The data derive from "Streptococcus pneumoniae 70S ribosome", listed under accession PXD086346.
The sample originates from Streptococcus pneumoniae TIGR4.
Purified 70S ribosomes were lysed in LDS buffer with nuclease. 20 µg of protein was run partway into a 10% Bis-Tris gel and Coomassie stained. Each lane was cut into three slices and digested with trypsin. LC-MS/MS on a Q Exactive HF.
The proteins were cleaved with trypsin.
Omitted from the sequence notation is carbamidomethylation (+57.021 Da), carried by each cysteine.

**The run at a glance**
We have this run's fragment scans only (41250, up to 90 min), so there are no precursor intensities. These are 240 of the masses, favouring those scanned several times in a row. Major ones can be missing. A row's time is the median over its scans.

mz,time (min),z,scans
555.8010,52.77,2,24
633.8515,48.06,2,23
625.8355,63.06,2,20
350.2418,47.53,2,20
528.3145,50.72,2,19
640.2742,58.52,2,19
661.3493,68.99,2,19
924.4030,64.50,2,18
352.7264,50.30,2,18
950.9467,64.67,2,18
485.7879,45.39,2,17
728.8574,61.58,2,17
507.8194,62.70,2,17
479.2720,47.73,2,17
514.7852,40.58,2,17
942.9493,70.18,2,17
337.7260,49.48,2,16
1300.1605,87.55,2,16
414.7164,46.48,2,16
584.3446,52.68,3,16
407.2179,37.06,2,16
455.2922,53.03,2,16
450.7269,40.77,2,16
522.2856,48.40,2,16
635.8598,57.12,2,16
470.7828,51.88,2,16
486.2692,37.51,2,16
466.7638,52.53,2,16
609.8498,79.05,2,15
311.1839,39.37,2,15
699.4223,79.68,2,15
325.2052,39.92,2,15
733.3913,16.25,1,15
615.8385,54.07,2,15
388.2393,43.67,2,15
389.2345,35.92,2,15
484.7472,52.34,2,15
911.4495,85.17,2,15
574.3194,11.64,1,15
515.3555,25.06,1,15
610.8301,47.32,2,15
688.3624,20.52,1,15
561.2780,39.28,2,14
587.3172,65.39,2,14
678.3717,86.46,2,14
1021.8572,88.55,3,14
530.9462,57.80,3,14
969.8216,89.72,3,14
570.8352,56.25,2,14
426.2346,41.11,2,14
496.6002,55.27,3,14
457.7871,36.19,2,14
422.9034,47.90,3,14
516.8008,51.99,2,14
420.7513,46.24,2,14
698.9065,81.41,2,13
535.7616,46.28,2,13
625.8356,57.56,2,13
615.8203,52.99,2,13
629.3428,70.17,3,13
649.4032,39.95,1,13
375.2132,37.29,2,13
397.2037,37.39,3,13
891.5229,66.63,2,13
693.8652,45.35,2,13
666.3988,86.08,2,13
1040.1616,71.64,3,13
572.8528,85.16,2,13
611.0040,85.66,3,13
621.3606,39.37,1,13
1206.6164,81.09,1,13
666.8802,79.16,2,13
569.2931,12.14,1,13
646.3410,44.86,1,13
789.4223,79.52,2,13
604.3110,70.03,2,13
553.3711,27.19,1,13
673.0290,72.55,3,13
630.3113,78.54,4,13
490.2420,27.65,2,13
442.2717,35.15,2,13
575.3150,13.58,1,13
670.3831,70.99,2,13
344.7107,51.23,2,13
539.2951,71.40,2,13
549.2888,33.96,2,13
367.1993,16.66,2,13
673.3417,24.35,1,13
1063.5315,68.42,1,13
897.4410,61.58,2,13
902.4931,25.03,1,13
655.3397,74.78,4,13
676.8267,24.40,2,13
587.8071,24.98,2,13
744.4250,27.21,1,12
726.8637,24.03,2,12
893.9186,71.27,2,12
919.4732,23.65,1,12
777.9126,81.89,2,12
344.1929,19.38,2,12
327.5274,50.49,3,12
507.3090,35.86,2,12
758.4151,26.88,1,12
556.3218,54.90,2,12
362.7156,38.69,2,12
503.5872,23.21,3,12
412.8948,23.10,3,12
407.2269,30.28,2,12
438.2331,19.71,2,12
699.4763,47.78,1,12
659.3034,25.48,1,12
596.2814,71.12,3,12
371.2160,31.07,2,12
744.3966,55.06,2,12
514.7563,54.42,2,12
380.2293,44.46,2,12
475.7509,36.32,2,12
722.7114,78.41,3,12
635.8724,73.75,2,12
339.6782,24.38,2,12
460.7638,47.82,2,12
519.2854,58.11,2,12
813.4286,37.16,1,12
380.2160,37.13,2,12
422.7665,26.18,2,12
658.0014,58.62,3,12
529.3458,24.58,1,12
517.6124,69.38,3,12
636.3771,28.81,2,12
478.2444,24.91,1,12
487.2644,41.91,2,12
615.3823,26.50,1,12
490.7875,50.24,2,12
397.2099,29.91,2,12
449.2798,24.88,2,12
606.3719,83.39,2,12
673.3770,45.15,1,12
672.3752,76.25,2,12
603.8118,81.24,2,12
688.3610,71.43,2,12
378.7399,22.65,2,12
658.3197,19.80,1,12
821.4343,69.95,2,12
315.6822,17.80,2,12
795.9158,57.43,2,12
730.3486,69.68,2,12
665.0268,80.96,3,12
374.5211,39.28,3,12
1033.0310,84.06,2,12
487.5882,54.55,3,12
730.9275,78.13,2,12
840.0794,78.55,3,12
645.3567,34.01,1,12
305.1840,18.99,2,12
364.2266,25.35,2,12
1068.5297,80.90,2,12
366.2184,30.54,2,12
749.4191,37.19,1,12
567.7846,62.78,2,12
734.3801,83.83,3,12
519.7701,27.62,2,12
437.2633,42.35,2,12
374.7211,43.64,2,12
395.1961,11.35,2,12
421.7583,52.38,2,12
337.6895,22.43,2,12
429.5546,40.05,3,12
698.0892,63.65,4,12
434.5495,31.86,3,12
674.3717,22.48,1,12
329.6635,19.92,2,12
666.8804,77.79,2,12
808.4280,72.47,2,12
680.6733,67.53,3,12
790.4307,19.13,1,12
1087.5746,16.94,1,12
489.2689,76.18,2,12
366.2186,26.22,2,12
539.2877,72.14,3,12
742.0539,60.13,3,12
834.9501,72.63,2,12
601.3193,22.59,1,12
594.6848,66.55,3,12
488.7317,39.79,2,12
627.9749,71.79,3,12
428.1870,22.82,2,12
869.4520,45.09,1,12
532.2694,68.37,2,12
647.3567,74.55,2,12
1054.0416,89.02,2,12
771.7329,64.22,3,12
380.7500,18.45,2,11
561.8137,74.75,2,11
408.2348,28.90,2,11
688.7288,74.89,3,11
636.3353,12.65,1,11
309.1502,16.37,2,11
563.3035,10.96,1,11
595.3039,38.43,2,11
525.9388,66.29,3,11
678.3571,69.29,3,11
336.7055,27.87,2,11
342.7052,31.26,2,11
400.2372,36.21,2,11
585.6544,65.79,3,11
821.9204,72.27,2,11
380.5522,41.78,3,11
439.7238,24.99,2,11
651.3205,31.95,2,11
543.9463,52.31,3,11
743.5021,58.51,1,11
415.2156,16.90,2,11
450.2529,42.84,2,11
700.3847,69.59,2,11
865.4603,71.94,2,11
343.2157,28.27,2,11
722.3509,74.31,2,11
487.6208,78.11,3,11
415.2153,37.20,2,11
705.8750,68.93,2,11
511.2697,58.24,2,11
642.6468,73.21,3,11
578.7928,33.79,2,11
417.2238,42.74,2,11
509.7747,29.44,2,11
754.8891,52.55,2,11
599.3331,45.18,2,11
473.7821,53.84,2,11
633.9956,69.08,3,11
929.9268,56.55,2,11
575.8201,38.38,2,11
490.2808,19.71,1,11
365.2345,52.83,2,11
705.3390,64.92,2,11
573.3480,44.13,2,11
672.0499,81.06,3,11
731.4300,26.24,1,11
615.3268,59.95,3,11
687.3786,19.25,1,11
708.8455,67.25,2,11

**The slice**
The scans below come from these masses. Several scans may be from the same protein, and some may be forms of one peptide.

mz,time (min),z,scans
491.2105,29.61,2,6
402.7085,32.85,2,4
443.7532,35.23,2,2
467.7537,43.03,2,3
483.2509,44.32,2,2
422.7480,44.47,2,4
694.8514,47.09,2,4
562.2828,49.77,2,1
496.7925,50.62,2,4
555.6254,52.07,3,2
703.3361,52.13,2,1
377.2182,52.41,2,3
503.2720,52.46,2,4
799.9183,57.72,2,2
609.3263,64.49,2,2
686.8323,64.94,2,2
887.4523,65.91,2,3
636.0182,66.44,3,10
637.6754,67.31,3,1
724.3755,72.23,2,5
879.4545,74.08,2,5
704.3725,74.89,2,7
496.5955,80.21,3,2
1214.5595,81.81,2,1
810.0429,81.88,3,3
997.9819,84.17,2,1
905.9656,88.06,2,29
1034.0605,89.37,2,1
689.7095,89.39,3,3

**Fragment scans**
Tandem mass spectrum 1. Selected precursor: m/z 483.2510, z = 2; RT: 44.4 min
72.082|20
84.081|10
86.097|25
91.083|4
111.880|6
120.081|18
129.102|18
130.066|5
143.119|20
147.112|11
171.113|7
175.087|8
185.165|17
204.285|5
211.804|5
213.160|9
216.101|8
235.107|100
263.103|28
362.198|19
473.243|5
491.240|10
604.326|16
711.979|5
Labelled peaks:
72.082 imm(V)
84.081 imm(K-NH3)
86.097 imm(L/I)
120.081 imm(F)
129.102 y1-H2O
147.112 y1
185.165 int. VI-CO
213.160 int. VI
235.107 a2
263.103 b2
362.198 y3
473.243 y4-H2O
491.240 y4
604.326 y5
Candidate peptides: {"DFVIESQK": "near certain"}
Protein: ABC transporter, substrate-binding protein (SP_2197, A0A0H2US66)

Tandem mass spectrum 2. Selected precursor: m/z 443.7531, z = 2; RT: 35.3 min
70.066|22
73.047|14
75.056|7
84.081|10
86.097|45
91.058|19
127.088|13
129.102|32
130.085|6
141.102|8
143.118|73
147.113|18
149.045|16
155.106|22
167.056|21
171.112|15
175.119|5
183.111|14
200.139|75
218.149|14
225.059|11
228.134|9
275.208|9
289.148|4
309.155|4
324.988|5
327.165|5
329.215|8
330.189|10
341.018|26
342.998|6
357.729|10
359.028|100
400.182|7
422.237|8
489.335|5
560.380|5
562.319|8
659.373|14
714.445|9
Labelled peaks:
70.066 imm(P)
84.081 imm(K-NH3)
86.097 imm(L/I)
129.102 y1-H2O
130.085 y1-NH3
147.113 y1
200.139 a2
228.134 b2
330.189 y6++
400.182 int. PSSQ
562.319 y5
659.373 y6
Candidate peptides: {"NIPSSQLK": "very likely"}
Protein: Rhodanese domain-containing protein (SP_0678, A0A0H2UP83)

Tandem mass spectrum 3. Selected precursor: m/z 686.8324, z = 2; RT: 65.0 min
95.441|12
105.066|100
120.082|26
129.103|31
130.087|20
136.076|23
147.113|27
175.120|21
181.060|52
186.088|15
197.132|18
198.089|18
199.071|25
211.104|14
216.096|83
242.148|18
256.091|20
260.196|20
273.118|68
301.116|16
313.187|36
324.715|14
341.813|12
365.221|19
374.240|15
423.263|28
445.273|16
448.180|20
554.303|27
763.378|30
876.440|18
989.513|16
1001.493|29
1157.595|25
Labelled peaks:
120.082 imm(F)
129.103 y1-H2O
130.087 y1-NH3
136.076 imm(Y)
147.113 y1
186.088 int. QG
198.089 b2-H2O
199.071 b2-NH3
216.096 b2
256.091 b3-NH3
260.196 y2
273.118 b3
301.116 int. DAN
423.263 y3
448.180 int. DANF
554.303 y4
1001.493 y8
Candidate peptides: {"SQGVDANFMYLK": "near certain"}
Protein: ABC transporter, substrate-binding protein (SP_2197, A0A0H2US66)

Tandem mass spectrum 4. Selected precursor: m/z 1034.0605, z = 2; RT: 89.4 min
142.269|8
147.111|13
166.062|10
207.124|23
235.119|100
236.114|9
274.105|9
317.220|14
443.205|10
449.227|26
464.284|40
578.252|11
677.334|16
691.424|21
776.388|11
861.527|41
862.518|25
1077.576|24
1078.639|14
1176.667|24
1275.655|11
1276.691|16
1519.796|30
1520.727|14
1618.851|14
Labelled peaks:
147.111 y1
207.124 int. PH-CO
235.119 int. PH
274.105 int. TDG
317.220 y3
464.284 y4
578.252 int. PHVDE
691.424 y7
861.527 y9
1077.576 y11
1176.667 y12
1519.796 y15
1618.851 y16
Candidate peptides: {"LTPHVDEVVTDGLGGIFGIK": "very likely"}
Protein: Glutamyl-aminopeptidase (pepA, A0A0H2URN4)

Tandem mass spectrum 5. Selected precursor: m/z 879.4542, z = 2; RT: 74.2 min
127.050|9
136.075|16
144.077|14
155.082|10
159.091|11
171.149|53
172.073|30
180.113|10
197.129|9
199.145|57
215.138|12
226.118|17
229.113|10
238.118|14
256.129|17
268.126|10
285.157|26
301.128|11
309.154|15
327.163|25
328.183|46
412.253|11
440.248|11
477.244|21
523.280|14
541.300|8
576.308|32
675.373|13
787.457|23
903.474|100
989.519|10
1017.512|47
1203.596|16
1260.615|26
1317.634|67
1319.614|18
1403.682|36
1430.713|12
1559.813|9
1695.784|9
Labelled peaks:
159.091 imm(W)
171.149 a2
199.145 b2
301.128 int. WN
328.183 b3
477.244 y4
576.308 y5
675.373 y6
903.474 y8
1017.512 y9
1203.596 y10
1260.615 y11
1317.634 y12
1430.713 y13
Candidate peptides: {"VVEIGGWNPMVVSSQR": "near certain"}
Protein: Glutamyl-aminopeptidase (pepA, A0A0H2URN4)

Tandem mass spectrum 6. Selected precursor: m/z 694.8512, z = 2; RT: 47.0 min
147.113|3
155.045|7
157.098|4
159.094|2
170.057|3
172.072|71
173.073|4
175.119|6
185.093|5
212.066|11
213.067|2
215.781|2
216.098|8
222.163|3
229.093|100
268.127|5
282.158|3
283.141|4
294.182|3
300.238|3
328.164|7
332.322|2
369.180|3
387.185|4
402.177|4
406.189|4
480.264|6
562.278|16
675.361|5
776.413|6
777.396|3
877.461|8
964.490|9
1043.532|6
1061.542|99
Labelled peaks:
155.045 b2-NH3
157.098 int. GV
172.072 b2
173.073 b2 isotope
175.119 y1
185.093 int. PS
212.066 b3-NH3
229.093 b3
328.164 b4
406.189 y3
562.278 y5
675.361 y6
776.413 y7
877.461 y8
964.490 y9
1043.532 y10-H2O
1061.542 y10
Candidate peptides: {"NGGVPSTTIGVCAR": "near certain"}
Protein: Glutamyl-aminopeptidase (pepA, A0A0H2URN4)

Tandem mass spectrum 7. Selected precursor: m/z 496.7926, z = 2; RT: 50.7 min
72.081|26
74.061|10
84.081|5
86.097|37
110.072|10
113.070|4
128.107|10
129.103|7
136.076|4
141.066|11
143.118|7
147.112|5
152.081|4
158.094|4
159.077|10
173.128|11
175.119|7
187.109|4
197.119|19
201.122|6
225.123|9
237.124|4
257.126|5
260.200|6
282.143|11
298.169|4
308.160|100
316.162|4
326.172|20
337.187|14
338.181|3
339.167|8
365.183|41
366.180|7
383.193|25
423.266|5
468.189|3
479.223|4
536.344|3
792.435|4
Labelled peaks:
72.081 imm(V)
74.061 imm(T)
84.081 imm(K-NH3)
86.097 imm(L/I)
129.103 y1-H2O
136.076 imm(Y)
147.112 y1
173.128 a2
201.122 b2
257.126 int. NAA
260.200 y2
423.266 y3
536.344 y4
Candidate peptides: {"VTNAALYLK": "near certain"}
Protein: Rhodanese domain-containing protein (SP_0678, A0A0H2UP83)

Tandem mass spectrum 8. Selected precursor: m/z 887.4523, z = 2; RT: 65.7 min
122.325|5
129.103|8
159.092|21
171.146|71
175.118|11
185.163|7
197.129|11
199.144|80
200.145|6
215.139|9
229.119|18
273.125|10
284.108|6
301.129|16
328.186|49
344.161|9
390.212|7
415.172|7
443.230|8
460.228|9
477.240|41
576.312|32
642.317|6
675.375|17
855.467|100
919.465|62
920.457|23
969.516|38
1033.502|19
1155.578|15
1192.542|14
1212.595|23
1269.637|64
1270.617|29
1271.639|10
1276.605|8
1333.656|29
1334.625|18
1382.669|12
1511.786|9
Against scan 5, the neutral mass is about 16.00 Da heavier. The peaks in common include that scan's b2, b3, y4, y5 and y6. Shifted by that mass: scan 5's y8 to 919.465, y9 to 1033.502, y11 to 1276.605.
Labelled peaks:
159.092 imm(W)
171.146 a2
175.118 y1
199.144 b2
229.119 int. VE
301.129 int. WN
328.186 b3
344.161 int. PM[Oxidation]V
390.212 y3
415.172 int. GGWN
443.230 int. PM[Oxidation]VV
460.228 y8++
477.240 y4
576.312 y5
675.375 y6
855.467 y8-CH4SO
919.465 y8
969.516 y9-CH4SO
1033.502 y9
1269.637 y12-CH4SO
1276.605 y11
Candidate peptides: {"VVEIGGWNPM[Oxidation]VVSSQR": "near certain"}
Protein: Glutamyl-aminopeptidase (pepA, A0A0H2URN4)

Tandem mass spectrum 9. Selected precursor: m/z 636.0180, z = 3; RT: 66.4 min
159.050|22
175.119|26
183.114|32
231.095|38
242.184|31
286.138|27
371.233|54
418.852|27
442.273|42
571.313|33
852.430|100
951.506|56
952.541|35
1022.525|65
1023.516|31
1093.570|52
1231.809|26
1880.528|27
Labelled peaks:
175.119 y1
231.095 int. TE
242.184 b2
371.233 b3
442.273 y4
571.313 y5
852.430 y8
951.506 y9
1022.525 y10
1093.570 y11
Candidate peptides: {"IKEVTELAAVSGHEAPVR": "near certain"}
Protein: Glutamyl-aminopeptidase (pepA, A0A0H2URN4)

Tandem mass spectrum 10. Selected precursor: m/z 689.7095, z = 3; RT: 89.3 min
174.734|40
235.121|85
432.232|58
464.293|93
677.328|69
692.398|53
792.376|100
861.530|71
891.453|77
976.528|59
Labelled peaks:
464.293 y4
792.376 b7
861.530 y9
891.453 b8
976.528 y10
Candidate peptides: {"LTPHVDEVVTDGLGGIFGIK": "very likely"}
Protein: Glutamyl-aminopeptidase (pepA, A0A0H2URN4)

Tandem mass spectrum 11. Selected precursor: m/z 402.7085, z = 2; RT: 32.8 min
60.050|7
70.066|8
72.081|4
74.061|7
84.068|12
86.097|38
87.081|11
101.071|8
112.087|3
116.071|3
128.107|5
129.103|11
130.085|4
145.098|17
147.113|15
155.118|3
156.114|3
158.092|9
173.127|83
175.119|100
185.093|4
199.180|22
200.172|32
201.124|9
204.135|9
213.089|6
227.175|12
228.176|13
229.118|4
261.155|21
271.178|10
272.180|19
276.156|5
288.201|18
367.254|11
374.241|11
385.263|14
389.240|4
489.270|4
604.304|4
Labelled peaks:
86.097 imm(L/I)
129.103 y1-H2O
130.085 y1-NH3
147.113 y1
173.127 a2
201.124 b2
204.135 y2
261.155 y3
374.241 y4
489.270 y5
604.304 y6
Candidate peptides: {"SLDDIGGK": "near certain"}
Protein: ABC transporter substrate-binding lipoprotein (tcyA_2, A0A4J1X8R4)

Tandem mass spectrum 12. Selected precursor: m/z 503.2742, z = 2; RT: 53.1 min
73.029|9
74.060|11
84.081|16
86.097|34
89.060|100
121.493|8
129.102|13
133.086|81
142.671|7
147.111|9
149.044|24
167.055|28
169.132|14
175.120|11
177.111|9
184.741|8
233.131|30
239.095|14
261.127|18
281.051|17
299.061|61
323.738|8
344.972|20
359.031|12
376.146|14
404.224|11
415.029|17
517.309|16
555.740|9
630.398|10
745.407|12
Labelled peaks:
74.060 imm(T)
86.097 imm(L/I)
175.120 y1
233.131 a2
261.127 b2
376.146 b3
404.224 y3
517.309 y4
630.398 y5
745.407 y6
Candidate peptides: {"M[Oxidation]LDLIQTR": "near certain"}
Protein: N-acetyldiaminopimelate deacetylase (SP_2096, Q97NE7) (or a close relative)

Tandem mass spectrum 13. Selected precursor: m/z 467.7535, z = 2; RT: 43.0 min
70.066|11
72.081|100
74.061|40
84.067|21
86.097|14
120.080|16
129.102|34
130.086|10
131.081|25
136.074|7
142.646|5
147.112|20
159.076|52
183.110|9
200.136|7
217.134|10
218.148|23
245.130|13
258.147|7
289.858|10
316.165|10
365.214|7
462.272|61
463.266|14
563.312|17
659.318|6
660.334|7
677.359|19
Labelled peaks:
70.066 imm(P)
72.081 imm(V)
74.061 a1
120.080 imm(F)
129.102 y1-H2O
130.086 y1-NH3
131.081 a2
147.112 y1
159.076 b2
218.148 y2
258.147 b3
316.165 int. PFA
365.214 y3
462.272 y4
563.312 y5
660.334 y6-NH3
677.359 y6
Candidate peptides: {"TGVNTPFAK": "near certain"}
Protein: 3-dehydroquinate synthase (aroB, Q97Q56)

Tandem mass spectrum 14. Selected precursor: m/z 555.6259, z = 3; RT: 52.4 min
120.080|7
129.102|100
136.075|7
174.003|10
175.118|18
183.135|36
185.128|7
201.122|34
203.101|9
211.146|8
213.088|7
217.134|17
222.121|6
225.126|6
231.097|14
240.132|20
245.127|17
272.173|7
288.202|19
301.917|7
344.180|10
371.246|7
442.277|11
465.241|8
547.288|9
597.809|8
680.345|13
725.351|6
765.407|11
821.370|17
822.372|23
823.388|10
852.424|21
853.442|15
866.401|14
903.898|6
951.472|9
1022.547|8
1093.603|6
Against scan 9, the neutral mass is about 241.18 Da lighter. The peaks in common include scan 9's y1, y4, y8 and y10.
Labelled peaks:
175.118 y1
201.122 a2
344.180 int. TEL
371.246 y3
442.277 y4
547.288 y11++
765.407 y7
852.424 y8
1022.547 y10
Candidate peptides: {"EVTELAAVSGHEAPVR": "very likely"}
Protein: Glutamyl-aminopeptidase (pepA, A0A0H2URN4)

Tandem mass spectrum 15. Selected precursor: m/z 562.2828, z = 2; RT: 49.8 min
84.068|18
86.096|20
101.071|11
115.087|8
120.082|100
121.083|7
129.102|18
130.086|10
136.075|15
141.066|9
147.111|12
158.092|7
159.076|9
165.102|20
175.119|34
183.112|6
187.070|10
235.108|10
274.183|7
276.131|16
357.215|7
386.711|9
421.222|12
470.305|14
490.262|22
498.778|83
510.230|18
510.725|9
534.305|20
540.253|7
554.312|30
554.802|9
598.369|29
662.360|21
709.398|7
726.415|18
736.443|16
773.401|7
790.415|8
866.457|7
Labelled peaks:
86.096 imm(L/I)
101.071 imm(Q)
120.082 imm(F)
121.083 imm(F) isotope
158.092 y1-NH3
159.076 a2
175.119 y1
187.070 b2
274.183 y2
421.222 y3
470.305 y4-CH4SO
534.305 y4
662.360 y5
773.401 y6-NH3
790.415 y6
Candidate peptides: {"ADFQQIM[Oxidation]VR": "near certain"}
Protein: ABC transporter substrate-binding lipoprotein (tcyA_2, A0A4J1X8R4)

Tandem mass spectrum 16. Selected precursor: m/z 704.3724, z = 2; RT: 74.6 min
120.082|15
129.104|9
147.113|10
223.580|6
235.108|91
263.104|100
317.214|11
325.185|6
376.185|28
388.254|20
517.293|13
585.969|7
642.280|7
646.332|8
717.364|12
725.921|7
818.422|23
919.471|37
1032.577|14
Labelled peaks:
120.082 imm(F)
147.113 y1
235.108 a2
263.104 b2
317.214 y3
376.185 b3
388.254 y4
517.293 y5
646.332 y6
717.364 y7
818.422 y8
919.471 y9
1032.577 y10
Candidate peptides: {"DFLLTTAEEAGIK": "near certain"}
Protein: Glutamyl-aminopeptidase (pepA, A0A0H2URN4)

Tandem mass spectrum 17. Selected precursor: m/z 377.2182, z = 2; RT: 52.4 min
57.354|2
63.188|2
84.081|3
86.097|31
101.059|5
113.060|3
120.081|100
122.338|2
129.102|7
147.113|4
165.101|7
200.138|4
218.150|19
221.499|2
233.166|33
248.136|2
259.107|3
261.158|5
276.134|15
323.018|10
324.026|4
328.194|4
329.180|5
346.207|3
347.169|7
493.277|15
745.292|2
Labelled peaks: none made
Candidate peptides: unknown

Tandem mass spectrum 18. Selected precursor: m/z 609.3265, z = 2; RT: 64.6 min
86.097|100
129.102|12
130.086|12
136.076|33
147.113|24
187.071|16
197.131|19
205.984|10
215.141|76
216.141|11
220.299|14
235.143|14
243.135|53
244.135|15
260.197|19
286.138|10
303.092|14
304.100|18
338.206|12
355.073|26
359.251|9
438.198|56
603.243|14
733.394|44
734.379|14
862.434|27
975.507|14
Labelled peaks:
86.097 imm(L/I)
129.102 y1-H2O
130.086 y1-NH3
147.113 y1
187.071 int. EG
215.141 a2
243.135 b2
260.197 y2
286.138 int. GEV
338.206 b3-H2O
733.394 y7
862.434 y8
975.507 y9
Candidate peptides: {"ELIEGMGEVIK": "near certain"}
Protein: 3-dehydroquinate synthase (aroB, Q97Q56)

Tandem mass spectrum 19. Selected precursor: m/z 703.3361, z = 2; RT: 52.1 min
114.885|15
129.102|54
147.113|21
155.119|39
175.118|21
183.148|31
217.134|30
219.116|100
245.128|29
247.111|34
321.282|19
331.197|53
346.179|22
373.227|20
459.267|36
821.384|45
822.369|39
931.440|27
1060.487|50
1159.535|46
Labelled peaks:
175.118 y1
219.116 a2
247.111 b2
346.179 b3
459.267 y4
931.440 y8
1060.487 y9
Candidate peptides: {"M[Oxidation]VVEDELDNGIR": "very likely"}
Protein: 3-dehydroquinate synthase (aroB, Q97Q56)

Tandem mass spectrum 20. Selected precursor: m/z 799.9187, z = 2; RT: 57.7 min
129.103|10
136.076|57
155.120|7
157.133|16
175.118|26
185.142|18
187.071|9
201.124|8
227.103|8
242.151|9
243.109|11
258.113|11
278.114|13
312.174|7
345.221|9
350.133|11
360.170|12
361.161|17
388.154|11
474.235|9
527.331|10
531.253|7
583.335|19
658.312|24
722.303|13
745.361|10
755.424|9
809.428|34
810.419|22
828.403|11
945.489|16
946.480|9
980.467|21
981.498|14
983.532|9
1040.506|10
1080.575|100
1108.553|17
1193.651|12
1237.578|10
Labelled peaks:
136.076 imm(Y)
175.118 y1
243.109 b3
278.114 int. GGY
527.331 y5
755.424 y7
983.532 y9
1080.575 y10
1193.651 y11
Candidate peptides: {"QGGYLPVENNPALAR": "near certain"}
Protein: N-acetyldiaminopimelate deacetylase (SP_2096, Q97NE7) (or a close relative)

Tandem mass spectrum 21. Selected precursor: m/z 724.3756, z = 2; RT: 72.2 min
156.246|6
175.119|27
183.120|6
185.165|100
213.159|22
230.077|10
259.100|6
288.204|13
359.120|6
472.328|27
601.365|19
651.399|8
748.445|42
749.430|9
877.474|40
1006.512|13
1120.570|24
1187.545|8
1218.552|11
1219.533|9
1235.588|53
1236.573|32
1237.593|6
Labelled peaks:
175.119 y1
185.165 a2
213.159 b2
230.077 int. DN
288.204 y2
359.120 int. DNE
472.328 y4
601.365 y5
748.445 y6
877.474 y7
1006.512 y8
1120.570 y9
1218.552 y10-NH3
1235.588 y10
Candidate peptides: {"IVDNEEFEALIR": "near certain"}
Protein: Rhodanese domain-containing protein (SP_0678, A0A0H2UP83)

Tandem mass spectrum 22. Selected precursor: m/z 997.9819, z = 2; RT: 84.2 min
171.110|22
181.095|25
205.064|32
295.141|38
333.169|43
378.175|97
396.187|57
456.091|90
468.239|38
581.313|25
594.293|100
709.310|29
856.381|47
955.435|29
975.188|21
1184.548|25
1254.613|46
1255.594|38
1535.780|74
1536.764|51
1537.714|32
Labelled peaks:
295.141 b4-H2O
396.187 b5-CH4SO
594.293 y6
709.310 y7
856.381 y8
955.435 y9
1254.613 y12
1535.780 y15
Candidate peptides: {"GGPTM[Oxidation]PAIADIVFDGGFADK": "very likely"}
Protein: Glutamyl-aminopeptidase (pepA, A0A0H2URN4)

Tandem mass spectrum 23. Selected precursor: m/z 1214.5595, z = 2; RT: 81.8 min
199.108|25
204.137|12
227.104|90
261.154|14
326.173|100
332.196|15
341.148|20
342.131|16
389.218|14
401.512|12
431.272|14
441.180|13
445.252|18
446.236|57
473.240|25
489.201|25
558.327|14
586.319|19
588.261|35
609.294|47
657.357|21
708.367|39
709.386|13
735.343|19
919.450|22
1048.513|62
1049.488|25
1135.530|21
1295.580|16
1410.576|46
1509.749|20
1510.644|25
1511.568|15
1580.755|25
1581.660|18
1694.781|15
Labelled peaks:
199.108 int. PE-CO
204.137 y2
227.104 int. PE
326.173 int. PEV
332.196 y3
341.148 int. PAGD
342.131 int. DPE
389.218 y4
446.236 y5
473.240 int. PEVF
489.201 b4
588.261 b5
609.294 y6
708.367 y7
735.343 b6
919.450 b8
1048.513 y11
1135.530 y12
1295.580 y13
1410.576 y14
Candidate peptides: {"FDPEVFLAVDCSPAGDVYGGQGK": "near certain"}
Protein: Glutamyl-aminopeptidase (pepA, A0A0H2URN4)

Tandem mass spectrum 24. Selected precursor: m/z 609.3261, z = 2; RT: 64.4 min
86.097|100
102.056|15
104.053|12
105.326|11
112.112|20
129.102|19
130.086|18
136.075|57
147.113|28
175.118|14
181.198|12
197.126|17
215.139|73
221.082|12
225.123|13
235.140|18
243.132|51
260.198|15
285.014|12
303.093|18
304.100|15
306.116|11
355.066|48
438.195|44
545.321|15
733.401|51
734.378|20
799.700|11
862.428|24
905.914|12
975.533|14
The same precursor as scan 18 and at about the same time. The peaks in common include scan 18's b2, y1, y2, y7 and y8.
Labelled peaks:
86.097 imm(L/I)
102.056 a1
104.053 imm(M)
129.102 y1-H2O
130.086 y1-NH3
147.113 y1
215.139 a2
225.123 b2-H2O
243.132 b2
260.198 y2
545.321 y5
733.401 y7
862.428 y8
975.533 y9
Candidate peptides: {"ELIEGMGEVIK": "near certain"}
Protein: 3-dehydroquinate synthase (aroB, Q97Q56)

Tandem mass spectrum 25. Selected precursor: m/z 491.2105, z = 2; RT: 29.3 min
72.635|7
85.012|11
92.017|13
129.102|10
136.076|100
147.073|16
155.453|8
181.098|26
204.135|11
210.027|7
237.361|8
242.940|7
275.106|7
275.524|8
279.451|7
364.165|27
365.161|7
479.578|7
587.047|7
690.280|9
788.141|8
Labelled peaks:
129.102 y1-H2O
136.076 imm(Y)
204.135 y2
275.106 b2-NH3
364.165 y3
690.280 y5
Candidate peptides: {"YQYYCGK": "very likely"}
Protein: Glutamyl-aminopeptidase (pepA, A0A0H2URN4)

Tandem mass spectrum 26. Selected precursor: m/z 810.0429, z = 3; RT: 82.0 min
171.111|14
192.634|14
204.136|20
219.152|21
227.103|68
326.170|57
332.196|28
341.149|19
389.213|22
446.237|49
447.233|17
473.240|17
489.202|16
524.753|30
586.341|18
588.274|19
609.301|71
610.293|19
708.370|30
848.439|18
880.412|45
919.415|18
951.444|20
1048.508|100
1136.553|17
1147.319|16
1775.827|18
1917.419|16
Same neutral mass as scan 23, in a different charge state and at about the same time. The peaks in common include that scan's b5, y2, y3, y4, y5, y6, y7 and y11.
Labelled peaks:
171.111 int. AV
204.136 y2
227.103 int. PE
326.170 int. PEV
332.196 y3
341.149 int. PAGD
389.213 y4
446.237 y5
473.240 int. PEVF
489.202 b4
524.753 y11++
588.274 b5
609.301 y6
708.370 y7
880.412 y9
951.444 y10
1048.508 y11
Candidate peptides: {"FDPEVFLAVDCSPAGDVYGGQGK": "near certain"}
Protein: Glutamyl-aminopeptidase (pepA, A0A0H2URN4)

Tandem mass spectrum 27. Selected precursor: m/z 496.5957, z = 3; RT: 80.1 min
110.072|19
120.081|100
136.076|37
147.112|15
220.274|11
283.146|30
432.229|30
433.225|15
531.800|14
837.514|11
Labelled peaks:
110.072 imm(H)
120.081 imm(F)
136.076 imm(Y)
147.112 y1
283.146 a2
432.229 y4
531.800 y10++
Candidate peptides: {"FYDPGHLLLPGMK": "very likely"}
Protein: Glutamyl-aminopeptidase (pepA, A0A0H2URN4)

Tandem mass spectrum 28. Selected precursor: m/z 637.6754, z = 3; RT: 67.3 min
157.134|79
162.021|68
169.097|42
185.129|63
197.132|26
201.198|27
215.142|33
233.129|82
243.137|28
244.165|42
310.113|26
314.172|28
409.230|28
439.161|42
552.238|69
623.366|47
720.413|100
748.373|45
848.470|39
Labelled peaks:
310.113 b3
439.161 b4
552.238 b5
623.366 y5
720.413 y6
748.373 b7
Candidate peptides: {"DGHEIPVISGSVPPHLTR": "very likely"}
Protein: Glutamyl-aminopeptidase (pepA, A0A0H2URN4)

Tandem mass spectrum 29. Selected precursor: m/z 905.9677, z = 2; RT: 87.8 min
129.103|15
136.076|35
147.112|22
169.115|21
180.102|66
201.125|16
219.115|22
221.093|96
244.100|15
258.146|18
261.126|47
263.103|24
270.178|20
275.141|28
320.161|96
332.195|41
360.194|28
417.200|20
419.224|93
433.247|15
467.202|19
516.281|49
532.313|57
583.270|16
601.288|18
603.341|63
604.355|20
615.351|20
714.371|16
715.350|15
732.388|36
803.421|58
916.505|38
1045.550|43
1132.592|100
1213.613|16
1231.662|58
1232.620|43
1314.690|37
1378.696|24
Labelled peaks:
129.103 y1-H2O
136.076 imm(Y)
147.112 y1
201.125 int. LS
221.093 b2
258.146 y2-NH3
261.126 int. LM[Oxidation]
320.161 b3
332.195 y3
360.194 int. VLM[Oxidation]
419.224 y4
433.247 b4
516.281 b5-CH4SO
532.313 y5
603.341 y6
615.351 b6-CH4SO
714.371 y7-H2O
715.350 y7-NH3
732.388 y7
803.421 y8
916.505 y9
1045.550 y10
1132.592 y11
1231.662 y12
1314.690 y13-CH4SO
1378.696 y13
Candidate peptides: {"YGVLM[Oxidation]VSELAEALSGQK": "near certain"}
Protein: Glutamyl-aminopeptidase (pepA, A0A0H2URN4)

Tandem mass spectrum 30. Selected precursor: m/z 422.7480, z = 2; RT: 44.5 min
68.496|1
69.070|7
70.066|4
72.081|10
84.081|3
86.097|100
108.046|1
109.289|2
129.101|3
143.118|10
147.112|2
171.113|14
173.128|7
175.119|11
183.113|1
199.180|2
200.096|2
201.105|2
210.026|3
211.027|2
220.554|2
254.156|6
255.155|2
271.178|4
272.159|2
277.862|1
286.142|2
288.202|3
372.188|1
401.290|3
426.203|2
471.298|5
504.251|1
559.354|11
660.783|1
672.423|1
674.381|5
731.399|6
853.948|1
Labelled peaks:
86.097 imm(L/I)
143.118 a2
171.113 b2
175.119 y1
271.178 y2-NH3
272.159 int. GTL
286.142 b3
288.202 y2
401.290 y3
426.203 b5-H2O
559.354 y5
674.381 y6
731.399 y7
Candidate peptides: {"IGDGTLIR": "near certain"}
Protein: Glutamyl-aminopeptidase (pepA, A0A0H2URN4)

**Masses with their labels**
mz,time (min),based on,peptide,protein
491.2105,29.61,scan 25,YQYYCGK,pepA
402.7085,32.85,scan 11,SLDDIGGK,ABC transporter substrate-binding lipoprotein (A0A4J1X8R4)
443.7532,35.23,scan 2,NIPSSQLK,Rhodanese domain-containing protein (A0A0H2UP83)
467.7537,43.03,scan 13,TGVNTPFAK,aroB
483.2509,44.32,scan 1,DFVIESQK,"ABC transporter, substrate-binding protein (A0A0H2US66)"
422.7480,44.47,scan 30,IGDGTLIR,pepA
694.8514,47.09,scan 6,NGGVPSTTIGVCAR,pepA
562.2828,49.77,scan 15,ADFQQIM[Oxidation]VR,ABC transporter substrate-binding lipoprotein (A0A4J1X8R4)
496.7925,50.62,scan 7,VTNAALYLK,Rhodanese domain-containing protein (A0A0H2UP83)
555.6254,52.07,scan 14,EVTELAAVSGHEAPVR,pepA
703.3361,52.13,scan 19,M[Oxidation]VVEDELDNGIR,aroB
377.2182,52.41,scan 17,unknown,-
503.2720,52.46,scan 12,M[Oxidation]LDLIQTR,SP_2096 (or a close relative)
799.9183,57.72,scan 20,QGGYLPVENNPALAR,SP_2096 (or a close relative)
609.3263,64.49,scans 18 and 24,ELIEGMGEVIK,aroB
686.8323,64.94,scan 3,SQGVDANFMYLK,"ABC transporter, substrate-binding protein (A0A0H2US66)"
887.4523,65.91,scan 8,VVEIGGWNPM[Oxidation]VVSSQR,pepA
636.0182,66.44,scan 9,IKEVTELAAVSGHEAPVR,pepA
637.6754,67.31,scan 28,DGHEIPVISGSVPPHLTR,pepA
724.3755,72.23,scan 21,IVDNEEFEALIR,Rhodanese domain-containing protein (A0A0H2UP83)
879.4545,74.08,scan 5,VVEIGGWNPMVVSSQR,pepA
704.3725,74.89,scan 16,DFLLTTAEEAGIK,pepA
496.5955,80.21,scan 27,FYDPGHLLLPGMK,pepA
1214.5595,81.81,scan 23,FDPEVFLAVDCSPAGDVYGGQGK,pepA
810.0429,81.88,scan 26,FDPEVFLAVDCSPAGDVYGGQGK,pepA
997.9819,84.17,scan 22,GGPTM[Oxidation]PAIADIVFDGGFADK,pepA
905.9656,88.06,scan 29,YGVLM[Oxidation]VSELAEALSGQK,pepA
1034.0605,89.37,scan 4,LTPHVDEVVTDGLGGIFGIK,pepA
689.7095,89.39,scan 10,LTPHVDEVVTDGLGGIFGIK,pepA

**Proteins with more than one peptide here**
- Scans 1 and 3: 2 peptides of ABC transporter, substrate-binding protein (SP_2197, A0A0H2US66). These scans cover residues 204-215 and 279-286 of its 335 residues.
- Scans 2, 7 and 21: 3 peptides of Rhodanese domain-containing protein (SP_0678, A0A0H2UP83). These scans cover residues 30-41, 64-71 and 94-102 of its 126 residues.
- Scans 4, 5, 6, 8, 9, 10, 14, 16, 22, 23, 25, 26, 27, 28, 29 and 30: 13 peptides of Glutamyl-aminopeptidase (pepA, A0A0H2URN4). These scans cover residues 8-25, 32-51, 85-100, 107-124, 127-146, 184-200, 227-290 and 302-315 of its 354 residues.
- Scans 11 and 15: 2 peptides of ABC transporter substrate-binding lipoprotein (tcyA_2, A0A4J1X8R4). These scans cover residues 139-146 and 179-187 of its 276 residues.
- Scans 12 and 20: 2 peptides of N-acetyldiaminopimelate deacetylase (SP_2096, Q97NE7). These scans cover residues 1-8 and 285-299 of its 376 residues. Each could also come from a close relative.
- Scans 13, 18, 19 and 24: 3 peptides of 3-dehydroquinate synthase (aroB, Q97Q56). These scans cover residues 143-151, 177-187 and 228-239 of its 355 residues.